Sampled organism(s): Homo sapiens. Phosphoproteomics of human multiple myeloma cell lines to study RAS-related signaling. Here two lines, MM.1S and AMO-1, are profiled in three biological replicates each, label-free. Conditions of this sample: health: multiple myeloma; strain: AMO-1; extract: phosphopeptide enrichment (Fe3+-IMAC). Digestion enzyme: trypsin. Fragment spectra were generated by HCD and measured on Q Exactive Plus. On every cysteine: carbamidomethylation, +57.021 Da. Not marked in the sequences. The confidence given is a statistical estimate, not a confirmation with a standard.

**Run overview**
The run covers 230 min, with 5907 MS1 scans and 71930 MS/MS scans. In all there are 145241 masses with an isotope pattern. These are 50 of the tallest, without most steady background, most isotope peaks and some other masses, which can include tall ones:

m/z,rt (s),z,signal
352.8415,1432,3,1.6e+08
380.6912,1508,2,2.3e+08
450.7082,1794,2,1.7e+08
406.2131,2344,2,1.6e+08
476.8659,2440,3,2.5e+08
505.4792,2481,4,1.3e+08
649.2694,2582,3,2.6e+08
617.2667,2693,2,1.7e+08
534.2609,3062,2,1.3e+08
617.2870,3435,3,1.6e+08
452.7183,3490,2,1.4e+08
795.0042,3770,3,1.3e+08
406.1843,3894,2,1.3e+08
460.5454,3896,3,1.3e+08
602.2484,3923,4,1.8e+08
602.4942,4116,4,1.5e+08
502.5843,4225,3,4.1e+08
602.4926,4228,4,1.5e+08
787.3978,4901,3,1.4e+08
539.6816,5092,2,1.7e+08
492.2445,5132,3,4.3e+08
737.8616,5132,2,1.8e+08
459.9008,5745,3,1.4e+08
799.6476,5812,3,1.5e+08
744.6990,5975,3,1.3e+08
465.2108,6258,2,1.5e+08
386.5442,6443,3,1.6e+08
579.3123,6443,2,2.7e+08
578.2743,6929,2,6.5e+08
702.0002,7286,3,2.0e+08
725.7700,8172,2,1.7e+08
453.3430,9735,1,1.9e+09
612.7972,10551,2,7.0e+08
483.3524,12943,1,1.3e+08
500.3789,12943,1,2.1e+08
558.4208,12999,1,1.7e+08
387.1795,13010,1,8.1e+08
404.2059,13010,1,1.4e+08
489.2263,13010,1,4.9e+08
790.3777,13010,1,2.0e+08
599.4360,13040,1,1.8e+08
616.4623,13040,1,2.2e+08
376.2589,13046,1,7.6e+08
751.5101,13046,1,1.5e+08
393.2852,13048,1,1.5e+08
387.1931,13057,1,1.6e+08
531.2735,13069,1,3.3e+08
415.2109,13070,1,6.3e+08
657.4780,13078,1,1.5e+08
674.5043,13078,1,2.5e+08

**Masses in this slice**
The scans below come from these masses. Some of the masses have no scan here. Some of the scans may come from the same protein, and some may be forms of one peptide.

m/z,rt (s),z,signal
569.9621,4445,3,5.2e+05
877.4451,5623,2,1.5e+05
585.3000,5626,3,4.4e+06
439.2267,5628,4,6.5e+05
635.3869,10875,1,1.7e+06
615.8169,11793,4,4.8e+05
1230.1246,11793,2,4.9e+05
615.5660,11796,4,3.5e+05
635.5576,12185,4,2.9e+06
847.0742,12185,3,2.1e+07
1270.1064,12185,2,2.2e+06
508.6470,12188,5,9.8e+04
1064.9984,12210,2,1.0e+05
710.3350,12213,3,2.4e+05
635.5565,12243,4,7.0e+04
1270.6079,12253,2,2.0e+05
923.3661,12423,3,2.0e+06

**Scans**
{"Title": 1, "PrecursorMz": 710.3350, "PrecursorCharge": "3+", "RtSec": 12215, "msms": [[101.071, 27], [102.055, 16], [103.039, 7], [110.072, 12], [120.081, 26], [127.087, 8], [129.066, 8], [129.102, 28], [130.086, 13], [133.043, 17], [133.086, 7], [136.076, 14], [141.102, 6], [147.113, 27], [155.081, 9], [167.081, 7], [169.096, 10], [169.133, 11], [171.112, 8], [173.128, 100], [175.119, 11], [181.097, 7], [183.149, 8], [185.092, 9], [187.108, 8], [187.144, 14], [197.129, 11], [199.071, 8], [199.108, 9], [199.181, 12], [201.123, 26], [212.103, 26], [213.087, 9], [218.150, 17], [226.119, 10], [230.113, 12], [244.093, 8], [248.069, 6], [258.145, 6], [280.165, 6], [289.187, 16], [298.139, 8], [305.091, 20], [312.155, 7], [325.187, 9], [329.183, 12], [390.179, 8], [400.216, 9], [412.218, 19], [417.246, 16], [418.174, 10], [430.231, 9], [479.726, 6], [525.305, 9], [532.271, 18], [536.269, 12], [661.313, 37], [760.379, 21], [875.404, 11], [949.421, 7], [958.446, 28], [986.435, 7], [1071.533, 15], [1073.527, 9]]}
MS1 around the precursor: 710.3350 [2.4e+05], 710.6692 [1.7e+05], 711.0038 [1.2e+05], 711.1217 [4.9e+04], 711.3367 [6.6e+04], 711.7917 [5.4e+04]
Assigned peaks: 147.113 = y1, 218.150 = y2, 289.187 = y3, 417.246 = y4, 532.271 = y5, 661.313 = y6, 760.379 = y7, 875.404 = y8, 201.123 = b2, 329.183 = b3, 430.231 = b4, 129.102 = y1-H2O, 130.086 = y1-NH3, 400.216 = y4-NH3, 958.446 = y9-H3PO4, 479.726 = y9-H3PO4++, 1071.533 = y10-H3PO4, 536.269 = y10-H3PO4++, 312.155 = b3-NH3, 412.218 = b4-H2O, 525.305 = b5-H2O, 173.128 = a2, 171.112 = internal-GL, 212.103 = internal-QT-H2O, 230.113 = internal-QT, 244.093 = internal-DQ, 248.069 = internal-CS, 258.145 = internal-SGL, 305.091 = internal-CSG, 418.174 = internal-ICSG, 101.071 = immonium Q, 102.055 = immonium E, 133.043 = immonium C(cam)
Likeliest peptide: SIQTICSGLLT[+79.9663]DVEDQAAK 0.99

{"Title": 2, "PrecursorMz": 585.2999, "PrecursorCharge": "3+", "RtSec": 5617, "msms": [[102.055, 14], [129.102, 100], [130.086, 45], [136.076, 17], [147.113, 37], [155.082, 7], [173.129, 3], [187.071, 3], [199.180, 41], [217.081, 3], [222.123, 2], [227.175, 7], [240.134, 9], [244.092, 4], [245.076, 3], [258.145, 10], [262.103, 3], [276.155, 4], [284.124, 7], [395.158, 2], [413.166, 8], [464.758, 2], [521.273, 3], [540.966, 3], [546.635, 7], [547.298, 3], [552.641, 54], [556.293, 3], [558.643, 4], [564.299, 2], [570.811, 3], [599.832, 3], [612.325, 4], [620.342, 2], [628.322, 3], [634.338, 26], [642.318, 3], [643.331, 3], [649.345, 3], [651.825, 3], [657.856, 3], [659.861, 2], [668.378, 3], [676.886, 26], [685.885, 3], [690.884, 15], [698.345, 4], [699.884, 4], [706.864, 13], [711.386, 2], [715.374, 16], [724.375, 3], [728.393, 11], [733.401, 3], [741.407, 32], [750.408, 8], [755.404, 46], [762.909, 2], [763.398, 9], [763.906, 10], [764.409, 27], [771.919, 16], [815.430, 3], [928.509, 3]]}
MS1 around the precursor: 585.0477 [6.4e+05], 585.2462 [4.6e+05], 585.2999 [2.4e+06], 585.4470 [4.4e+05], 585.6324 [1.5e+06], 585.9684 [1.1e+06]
Assigned peaks: 147.113 = y1, 276.155 = y2, 227.175 = b2, 728.393 = b6, 815.430 = b7, 928.509 = b8, 464.758 = b8++, 599.832 = b10++, 129.102 = y1-H2O, 130.086 = y1-NH3, 258.145 = y2-H2O, 657.856 = y11-H3PO4++, 715.374 = y12-H3PO4++, 771.919 = y13-H3PO4++, 634.338 = b11-H3PO4++, 690.884 = b12-H3PO4++, 755.404 = b13-H3PO4++, 199.180 = a2, 552.641 = p-H3PO4+++, 217.081 = internal-ES, 102.055 = immonium E
Likeliest peptide: LIDRTESLNRS[+79.9663]IEK 0.98

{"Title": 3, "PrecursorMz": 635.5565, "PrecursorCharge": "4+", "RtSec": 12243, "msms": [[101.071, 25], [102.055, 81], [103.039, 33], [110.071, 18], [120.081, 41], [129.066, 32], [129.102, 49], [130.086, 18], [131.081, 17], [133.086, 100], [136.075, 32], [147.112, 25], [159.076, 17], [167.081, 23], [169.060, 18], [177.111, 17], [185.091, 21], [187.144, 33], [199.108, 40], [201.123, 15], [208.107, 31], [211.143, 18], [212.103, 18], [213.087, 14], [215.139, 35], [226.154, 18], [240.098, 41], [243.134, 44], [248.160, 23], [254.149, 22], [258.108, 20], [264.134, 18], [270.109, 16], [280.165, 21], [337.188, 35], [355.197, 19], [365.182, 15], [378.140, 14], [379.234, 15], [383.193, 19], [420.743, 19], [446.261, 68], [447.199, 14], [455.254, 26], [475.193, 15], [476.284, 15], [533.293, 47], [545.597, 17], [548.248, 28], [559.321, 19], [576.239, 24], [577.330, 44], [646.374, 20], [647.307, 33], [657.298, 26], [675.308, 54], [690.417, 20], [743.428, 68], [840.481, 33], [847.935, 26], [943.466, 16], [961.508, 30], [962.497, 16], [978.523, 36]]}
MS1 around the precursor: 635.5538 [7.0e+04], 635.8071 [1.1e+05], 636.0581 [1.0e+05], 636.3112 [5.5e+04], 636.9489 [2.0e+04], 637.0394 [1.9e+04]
Assigned peaks: 147.112 = y1, 248.160 = y2, 446.261 = y4, 533.293 = y5, 646.374 = y6, 743.428 = y7, 840.481 = y8, 420.743 = y8++, 199.108 = b2, 576.239 = b5, 675.308 = b6, 129.102 = y1-H2O, 130.086 = y1-NH3, 455.254 = y9-H3PO4++, 365.182 = b4-H3PO4, 577.330 = b6-H3PO4, 657.298 = b6-H2O, 690.417 = b7-H3PO4, 548.248 = a5, 378.140 = internal-S[+79.9663]PL, 475.193 = internal-PS[+79.9663]PL, 101.071 = immonium Q, 102.055 = immonium E
Likeliest peptide: TPS[+79.9663]PLVLEGTIEQSS[+79.9663]PPLSPTTK 0.80; TPS[+79.9663]PLVLEGTIEQS[+79.9663]SPPLSPTTK 0.15
The doubt is over which residue is modified.

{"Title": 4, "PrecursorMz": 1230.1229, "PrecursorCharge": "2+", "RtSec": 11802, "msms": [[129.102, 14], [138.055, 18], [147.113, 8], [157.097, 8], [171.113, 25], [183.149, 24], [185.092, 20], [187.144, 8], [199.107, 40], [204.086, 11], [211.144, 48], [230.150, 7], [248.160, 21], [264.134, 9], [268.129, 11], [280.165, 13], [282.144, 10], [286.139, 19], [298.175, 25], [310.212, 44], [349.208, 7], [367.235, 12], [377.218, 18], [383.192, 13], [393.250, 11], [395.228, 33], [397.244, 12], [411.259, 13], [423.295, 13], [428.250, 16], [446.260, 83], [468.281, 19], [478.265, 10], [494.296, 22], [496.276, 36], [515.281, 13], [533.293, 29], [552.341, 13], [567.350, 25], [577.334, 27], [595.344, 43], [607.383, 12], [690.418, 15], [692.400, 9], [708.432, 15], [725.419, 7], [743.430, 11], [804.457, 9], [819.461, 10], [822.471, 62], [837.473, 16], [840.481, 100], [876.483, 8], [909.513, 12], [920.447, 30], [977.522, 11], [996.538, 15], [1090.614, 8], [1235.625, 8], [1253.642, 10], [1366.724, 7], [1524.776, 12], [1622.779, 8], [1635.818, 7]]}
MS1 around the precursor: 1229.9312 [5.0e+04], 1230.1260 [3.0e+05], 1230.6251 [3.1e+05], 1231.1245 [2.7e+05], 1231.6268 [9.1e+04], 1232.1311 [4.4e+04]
Assigned peaks: 147.113 = y1, 248.160 = y2, 349.208 = y3, 446.260 = y4, 533.293 = y5, 743.430 = y7, 840.481 = y8, 1622.779 = y15, 199.107 = b2, 286.139 = b3, 383.192 = b4, 496.276 = b5, 595.344 = b6, 708.432 = b7, 837.473 = b8, 129.102 = y1-H2O, 230.150 = y2-H2O, 428.250 = y4-H2O, 515.281 = y5-H2O, 725.419 = y7-H2O, 822.471 = y8-H2O, 996.538 = y10-H3PO4, 1253.642 = y12-H3PO4, 1366.724 = y13-H3PO4, 1524.776 = y15-H3PO4, 268.129 = b3-H2O, 478.265 = b5-H2O, 577.334 = b6-H2O, 690.418 = b7-H2O, 819.461 = b8-H2O, 876.483 = b9-H2O, 977.522 = b10-H2O, 1090.614 = b11-H2O, 171.113 = a2, 468.281 = a5, 567.350 = a6, 157.097 = internal-PS-CO, 183.149 = internal-PL-CO, 185.092 = internal-PS, 211.144 = internal-PL, 264.134 = internal-PSP-H2O, 280.165 = internal-SPL-H2O, 282.144 = internal-PSP, 298.175 = internal-SPL, 310.212 = internal-PLV, 395.228 = internal-PSPL, 397.244 = internal-SPLV, 423.295 = internal-PLVL, 494.296 = internal-PSPLV, 552.341 = internal-PLVLE, 607.383 = internal-PSPLVL
Likeliest peptide: TPSPLVLEGTIEQSS[+79.9663]PPLSPTTK 0.80; TPSPLVLEGTIEQSSPPLS[+79.9663]PTTK 0.10; TPSPLVLEGTIEQS[+79.9663]SPPLSPTTK 0.05
The doubt is over which residue is modified.

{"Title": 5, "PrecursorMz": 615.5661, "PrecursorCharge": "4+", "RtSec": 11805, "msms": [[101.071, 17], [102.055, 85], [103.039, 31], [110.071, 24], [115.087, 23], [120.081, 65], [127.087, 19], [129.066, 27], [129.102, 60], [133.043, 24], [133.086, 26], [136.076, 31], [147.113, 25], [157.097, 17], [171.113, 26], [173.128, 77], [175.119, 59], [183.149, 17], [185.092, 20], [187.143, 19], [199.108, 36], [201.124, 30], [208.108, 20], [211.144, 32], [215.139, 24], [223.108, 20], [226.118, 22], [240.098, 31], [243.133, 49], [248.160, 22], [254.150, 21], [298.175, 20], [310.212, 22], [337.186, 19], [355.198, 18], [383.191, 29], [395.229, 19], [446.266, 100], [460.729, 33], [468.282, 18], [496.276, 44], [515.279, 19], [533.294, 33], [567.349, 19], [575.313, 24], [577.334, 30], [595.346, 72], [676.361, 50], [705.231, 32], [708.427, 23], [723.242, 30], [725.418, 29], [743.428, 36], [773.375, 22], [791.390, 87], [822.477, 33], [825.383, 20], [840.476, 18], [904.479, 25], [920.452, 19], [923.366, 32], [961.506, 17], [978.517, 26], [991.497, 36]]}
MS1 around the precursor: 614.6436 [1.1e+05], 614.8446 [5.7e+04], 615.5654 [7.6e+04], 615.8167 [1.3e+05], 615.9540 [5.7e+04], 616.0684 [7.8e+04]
Assigned peaks: 147.113 = y1, 248.160 = y2, 446.266 = y4, 533.294 = y5, 743.428 = y7, 840.476 = y8, 199.108 = b2, 383.191 = b4, 496.276 = b5, 595.346 = b6, 708.427 = b7, 129.102 = y1-H2O, 515.279 = y5-H2O, 725.418 = y7-H2O, 822.477 = y8-H2O, 577.334 = b6-H2O, 171.113 = a2, 355.198 = a4, 468.282 = a5, 567.349 = a6, 298.175 = internal-SPL, 310.212 = internal-PLV, 395.229 = internal-PSPL, 101.071 = immonium Q, 102.055 = immonium E
Likeliest peptide: TPSPLVLEGTIEQSS[+79.9663]PPLSPTTK 0.55; TPSPLVLEGTIEQS[+79.9663]SPPLSPTTK 0.20; TPSPLVLEGTIEQSSPPLS[+79.9663]PTTK 0.20
The doubt is over which residue is modified.

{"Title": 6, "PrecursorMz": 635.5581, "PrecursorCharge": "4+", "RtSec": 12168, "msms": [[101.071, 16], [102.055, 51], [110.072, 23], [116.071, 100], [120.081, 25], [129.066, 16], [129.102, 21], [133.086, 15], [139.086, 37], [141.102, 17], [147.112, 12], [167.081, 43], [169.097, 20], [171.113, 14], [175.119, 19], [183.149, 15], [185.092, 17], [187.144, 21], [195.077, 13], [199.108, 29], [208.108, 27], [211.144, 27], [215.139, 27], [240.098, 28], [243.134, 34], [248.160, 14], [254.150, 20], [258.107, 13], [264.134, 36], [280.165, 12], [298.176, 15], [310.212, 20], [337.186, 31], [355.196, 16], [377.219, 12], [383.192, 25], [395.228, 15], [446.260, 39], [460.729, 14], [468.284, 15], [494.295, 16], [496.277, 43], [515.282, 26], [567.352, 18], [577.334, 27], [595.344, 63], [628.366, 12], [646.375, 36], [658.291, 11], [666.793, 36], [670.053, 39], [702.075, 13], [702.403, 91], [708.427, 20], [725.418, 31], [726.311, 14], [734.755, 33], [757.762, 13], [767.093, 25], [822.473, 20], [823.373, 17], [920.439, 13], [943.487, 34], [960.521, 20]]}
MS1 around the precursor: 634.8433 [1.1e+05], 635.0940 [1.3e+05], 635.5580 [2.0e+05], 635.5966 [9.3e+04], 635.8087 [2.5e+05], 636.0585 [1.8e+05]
Assigned peaks: 147.112 = y1, 248.160 = y2, 446.260 = y4, 920.439 = y8, 460.729 = y8++, 199.108 = b2, 383.192 = b4, 496.277 = b5, 595.344 = b6, 708.427 = b7, 129.102 = y1-H2O, 116.071 = y2-NH3++, 515.282 = y5-H3PO4, 628.366 = y6-H3PO4, 725.418 = y7-H3PO4, 822.473 = y8-H3PO4, 577.334 = b6-H2O, 171.113 = a2, 355.196 = a4, 468.284 = a5, 567.352 = a6, 280.165 = internal-SPL-H2O, 298.176 = internal-SPL, 310.212 = internal-PLV, 395.228 = internal-PSPL, 494.295 = internal-PSPLV, 101.071 = immonium Q, 102.055 = immonium E
Likeliest peptide: TPSPLVLEGTIEQSS[+79.9663]PPLS[+79.9663]PTTK 0.60; TPSPLVLEGTIEQS[+79.9663]SPPLS[+79.9663]PTTK 0.30; TPSPLVLEGT[+79.9663]IEQSSPPLS[+79.9663]PTTK 0.10
The doubt is over which residue is modified.

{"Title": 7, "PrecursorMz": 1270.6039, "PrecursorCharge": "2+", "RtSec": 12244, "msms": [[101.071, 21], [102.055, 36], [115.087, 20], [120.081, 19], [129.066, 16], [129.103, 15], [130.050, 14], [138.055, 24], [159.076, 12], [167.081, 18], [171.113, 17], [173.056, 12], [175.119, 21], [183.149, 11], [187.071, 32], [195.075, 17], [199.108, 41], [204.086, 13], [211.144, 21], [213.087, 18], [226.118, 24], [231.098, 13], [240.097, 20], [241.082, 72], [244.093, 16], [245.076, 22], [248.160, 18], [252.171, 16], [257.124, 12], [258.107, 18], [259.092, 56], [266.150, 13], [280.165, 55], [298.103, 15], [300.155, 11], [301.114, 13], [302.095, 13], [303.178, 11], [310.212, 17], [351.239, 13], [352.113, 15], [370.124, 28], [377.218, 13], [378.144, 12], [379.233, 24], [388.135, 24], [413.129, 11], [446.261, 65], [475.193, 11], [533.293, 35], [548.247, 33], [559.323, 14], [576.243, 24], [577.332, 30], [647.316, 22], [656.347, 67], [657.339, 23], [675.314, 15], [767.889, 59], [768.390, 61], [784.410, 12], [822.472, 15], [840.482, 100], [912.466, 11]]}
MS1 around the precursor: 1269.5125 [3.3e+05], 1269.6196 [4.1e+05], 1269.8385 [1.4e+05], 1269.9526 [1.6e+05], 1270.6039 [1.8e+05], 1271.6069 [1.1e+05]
Assigned peaks: 248.160 = y2, 446.261 = y4, 533.293 = y5, 840.482 = y8, 199.108 = b2, 576.243 = b5, 675.314 = b6, 129.103 = y1-H2O, 822.472 = y8-H2O, 577.332 = b6-H3PO4, 171.113 = a2, 548.247 = a5, 647.316 = a6, 300.155 = internal-LEG, 310.212 = internal-PLV, 378.144 = internal-S[+79.9663]PL, 475.193 = internal-PS[+79.9663]PL, 101.071 = immonium Q, 102.055 = immonium E
Likeliest peptide: TPS[+79.9663]PLVLEGTIEQSS[+79.9663]PPLSPTTK as its M+1 isotope 0.55; TPS[+79.9663]PLVLEGTIEQS[+79.9663]SPPLSPTTK as its M+1 isotope 0.20; T[+79.9663]PSPLVLEGTIEQSS[+79.9663]PPLSPTTK as its M+1 isotope 0.10
The doubt is over which residue is modified.

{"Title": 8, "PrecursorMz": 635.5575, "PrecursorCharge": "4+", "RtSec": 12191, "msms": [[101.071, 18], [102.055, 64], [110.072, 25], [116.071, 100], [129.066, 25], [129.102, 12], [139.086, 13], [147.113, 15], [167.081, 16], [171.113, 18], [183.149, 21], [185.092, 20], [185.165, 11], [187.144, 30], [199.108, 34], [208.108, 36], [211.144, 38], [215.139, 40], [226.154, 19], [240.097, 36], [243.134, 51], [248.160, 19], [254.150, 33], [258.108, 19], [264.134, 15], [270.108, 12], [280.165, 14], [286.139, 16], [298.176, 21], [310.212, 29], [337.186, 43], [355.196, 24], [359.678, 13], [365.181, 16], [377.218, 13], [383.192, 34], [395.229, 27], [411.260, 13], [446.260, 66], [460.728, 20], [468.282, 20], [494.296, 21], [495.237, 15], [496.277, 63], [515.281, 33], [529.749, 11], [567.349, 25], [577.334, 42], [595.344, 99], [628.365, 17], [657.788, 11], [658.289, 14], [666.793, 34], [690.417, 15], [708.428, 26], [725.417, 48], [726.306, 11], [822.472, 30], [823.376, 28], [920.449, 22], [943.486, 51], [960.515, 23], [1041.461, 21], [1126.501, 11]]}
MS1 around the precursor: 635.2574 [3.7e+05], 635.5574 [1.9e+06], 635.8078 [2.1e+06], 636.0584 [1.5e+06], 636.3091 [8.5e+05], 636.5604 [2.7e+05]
Assigned peaks: 147.113 = y1, 248.160 = y2, 446.260 = y4, 920.449 = y8, 460.728 = y8++, 199.108 = b2, 286.139 = b3, 383.192 = b4, 496.277 = b5, 595.344 = b6, 708.428 = b7, 129.102 = y1-H2O, 116.071 = y2-NH3++, 515.281 = y5-H3PO4, 628.365 = y6-H3PO4, 725.417 = y7-H3PO4, 822.472 = y8-H3PO4, 495.237 = y9-H3PO4++, 365.181 = b4-H2O, 577.334 = b6-H2O, 690.417 = b7-H2O, 171.113 = a2, 355.196 = a4, 468.282 = a5, 567.349 = a6, 167.081 = internal-PS-H2O, 183.149 = internal-PL-CO, 185.092 = internal-PS, 187.144 = internal-TI-CO, 211.144 = internal-PL, 215.139 = internal-TI, 240.097 = internal-EQ-H2O, 243.134 = internal-LE, 258.108 = internal-EQ, 280.165 = internal-SPL-H2O, 298.176 = internal-SPL, 310.212 = internal-PLV, 395.229 = internal-PSPL, 494.296 = internal-PSPLV, 101.071 = immonium Q, 102.055 = immonium E
Likeliest peptide: TPSPLVLEGTIEQSS[+79.9663]PPLS[+79.9663]PTTK 0.90; TPSPLVLEGTIEQS[+79.9663]SPPLS[+79.9663]PTTK 0.05
The doubt is over which residue is modified.

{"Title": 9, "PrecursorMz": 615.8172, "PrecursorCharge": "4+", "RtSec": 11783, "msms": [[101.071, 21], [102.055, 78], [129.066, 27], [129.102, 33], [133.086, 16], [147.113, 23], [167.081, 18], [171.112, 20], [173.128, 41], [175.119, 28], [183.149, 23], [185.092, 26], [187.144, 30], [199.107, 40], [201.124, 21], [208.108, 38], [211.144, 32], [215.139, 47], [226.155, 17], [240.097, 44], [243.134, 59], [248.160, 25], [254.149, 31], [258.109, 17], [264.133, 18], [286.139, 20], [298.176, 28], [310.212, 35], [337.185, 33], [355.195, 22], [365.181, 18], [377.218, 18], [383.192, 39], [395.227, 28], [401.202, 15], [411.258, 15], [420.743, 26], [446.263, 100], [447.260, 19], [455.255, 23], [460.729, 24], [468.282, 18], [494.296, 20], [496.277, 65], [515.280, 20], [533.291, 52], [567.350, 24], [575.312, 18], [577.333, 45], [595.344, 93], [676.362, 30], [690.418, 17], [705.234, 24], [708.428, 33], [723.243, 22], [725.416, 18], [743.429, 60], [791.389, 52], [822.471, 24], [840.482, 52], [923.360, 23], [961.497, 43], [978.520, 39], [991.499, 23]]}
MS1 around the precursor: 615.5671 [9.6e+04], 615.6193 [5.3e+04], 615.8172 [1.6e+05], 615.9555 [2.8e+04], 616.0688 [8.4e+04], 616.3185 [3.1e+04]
Assigned peaks: 147.113 = y1, 248.160 = y2, 446.263 = y4, 533.291 = y5, 743.429 = y7, 840.482 = y8, 420.743 = y8++, 199.107 = b2, 286.139 = b3, 383.192 = b4, 496.277 = b5, 595.344 = b6, 708.428 = b7, 129.102 = y1-H2O, 515.280 = y5-H2O, 725.416 = y7-H2O, 822.471 = y8-H2O, 455.255 = y9-H3PO4++, 365.181 = b4-H2O, 577.333 = b6-H2O, 690.418 = b7-H2O, 171.112 = a2, 355.195 = a4, 468.282 = a5, 567.350 = a6, 298.176 = internal-SPL, 310.212 = internal-PLV, 395.227 = internal-PSPL, 401.202 = internal-LEGT, 494.296 = internal-PSPLV, 101.071 = immonium Q, 102.055 = immonium E
Likeliest peptide: TPSPLVLEGTIEQSS[+79.9663]PPLSPTTK as its M+1 isotope 0.95

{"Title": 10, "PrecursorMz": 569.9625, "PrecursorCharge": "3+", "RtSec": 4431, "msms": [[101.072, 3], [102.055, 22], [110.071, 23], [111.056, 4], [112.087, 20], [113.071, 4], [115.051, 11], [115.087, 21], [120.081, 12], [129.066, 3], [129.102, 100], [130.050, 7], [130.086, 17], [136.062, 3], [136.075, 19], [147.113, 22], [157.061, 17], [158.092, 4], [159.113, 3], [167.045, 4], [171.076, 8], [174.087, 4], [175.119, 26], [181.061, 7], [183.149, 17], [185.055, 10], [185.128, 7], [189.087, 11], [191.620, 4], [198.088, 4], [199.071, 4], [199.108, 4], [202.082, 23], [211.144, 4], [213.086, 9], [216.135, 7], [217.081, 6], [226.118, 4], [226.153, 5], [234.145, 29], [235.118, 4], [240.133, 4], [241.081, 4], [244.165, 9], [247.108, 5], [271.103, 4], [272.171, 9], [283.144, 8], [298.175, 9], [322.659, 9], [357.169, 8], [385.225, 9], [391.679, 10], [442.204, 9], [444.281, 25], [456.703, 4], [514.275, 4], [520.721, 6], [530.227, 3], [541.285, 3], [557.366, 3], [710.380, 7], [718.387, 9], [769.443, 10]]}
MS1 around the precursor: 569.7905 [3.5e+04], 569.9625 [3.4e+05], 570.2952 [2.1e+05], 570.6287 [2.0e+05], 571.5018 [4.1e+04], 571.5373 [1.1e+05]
Assigned peaks: 147.113 = y1, 234.145 = y2, 444.281 = y4, 557.366 = y5, 769.443 = y7, 385.225 = y7++, 710.380 = y12++, 202.082 = b2, 129.102 = y1-H2O, 130.086 = y1-NH3, 216.135 = y2-H2O, 185.055 = b2-NH3, 271.103 = b3-H2O, 174.087 = a2, 298.175 = internal-PIS, 101.072 = immonium Q
Likeliest peptide: SNSVKKS[+79.9663]QPDLPISK 0.90; SNS[+79.9663]VKKSQPDLPISK 0.10
The doubt is over which residue is modified.

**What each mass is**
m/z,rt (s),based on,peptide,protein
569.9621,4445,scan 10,SNSVKKS[+79.9663]QPDLPISK (site uncertain),LSP1
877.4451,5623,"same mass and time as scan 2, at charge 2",LIDRTESLNRS[+79.9663]IEK,LSP1
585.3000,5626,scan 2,LIDRTESLNRS[+79.9663]IEK,LSP1
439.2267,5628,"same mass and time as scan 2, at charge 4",LIDRTESLNRS[+79.9663]IEK,LSP1
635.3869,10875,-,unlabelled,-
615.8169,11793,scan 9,TPSPLVLEGTIEQSS[+79.9663]PPLSPTTK as its M+1 isotope,LSP1
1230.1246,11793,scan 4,TPSPLVLEGTIEQSS[+79.9663]PPLSPTTK (site uncertain),LSP1
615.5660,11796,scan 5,TPSPLVLEGTIEQSS[+79.9663]PPLSPTTK (site uncertain),LSP1
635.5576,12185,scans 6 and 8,TPSPLVLEGTIEQSS[+79.9663]PPLS[+79.9663]PTTK (site uncertain),LSP1
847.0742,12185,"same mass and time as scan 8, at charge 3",TPSPLVLEGTIEQSS[+79.9663]PPLS[+79.9663]PTTK (site uncertain),LSP1
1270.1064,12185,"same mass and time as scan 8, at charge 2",TPSPLVLEGTIEQSS[+79.9663]PPLS[+79.9663]PTTK (site uncertain),LSP1
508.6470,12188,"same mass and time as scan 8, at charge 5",TPSPLVLEGTIEQSS[+79.9663]PPLS[+79.9663]PTTK (site uncertain),LSP1
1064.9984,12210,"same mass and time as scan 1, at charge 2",SIQTICSGLLT[+79.9663]DVEDQAAK,RSBN1L
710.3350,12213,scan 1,SIQTICSGLLT[+79.9663]DVEDQAAK,RSBN1L
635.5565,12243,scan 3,TPS[+79.9663]PLVLEGTIEQSS[+79.9663]PPLSPTTK (site uncertain),LSP1
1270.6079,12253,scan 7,TPS[+79.9663]PLVLEGTIEQSS[+79.9663]PPLSPTTK as its M+1 isotope (uncertain),"LSP1, if the peptide is right"
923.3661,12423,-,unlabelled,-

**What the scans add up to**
- Scans 2, 3, 4, 5, 6, 8, 9 and 10: 3 peptides of Lymphocyte-specific protein 1 (LSP1, P33241). These scans cover residues 175-226 of its 339 residues. Scan 7 may belong here too.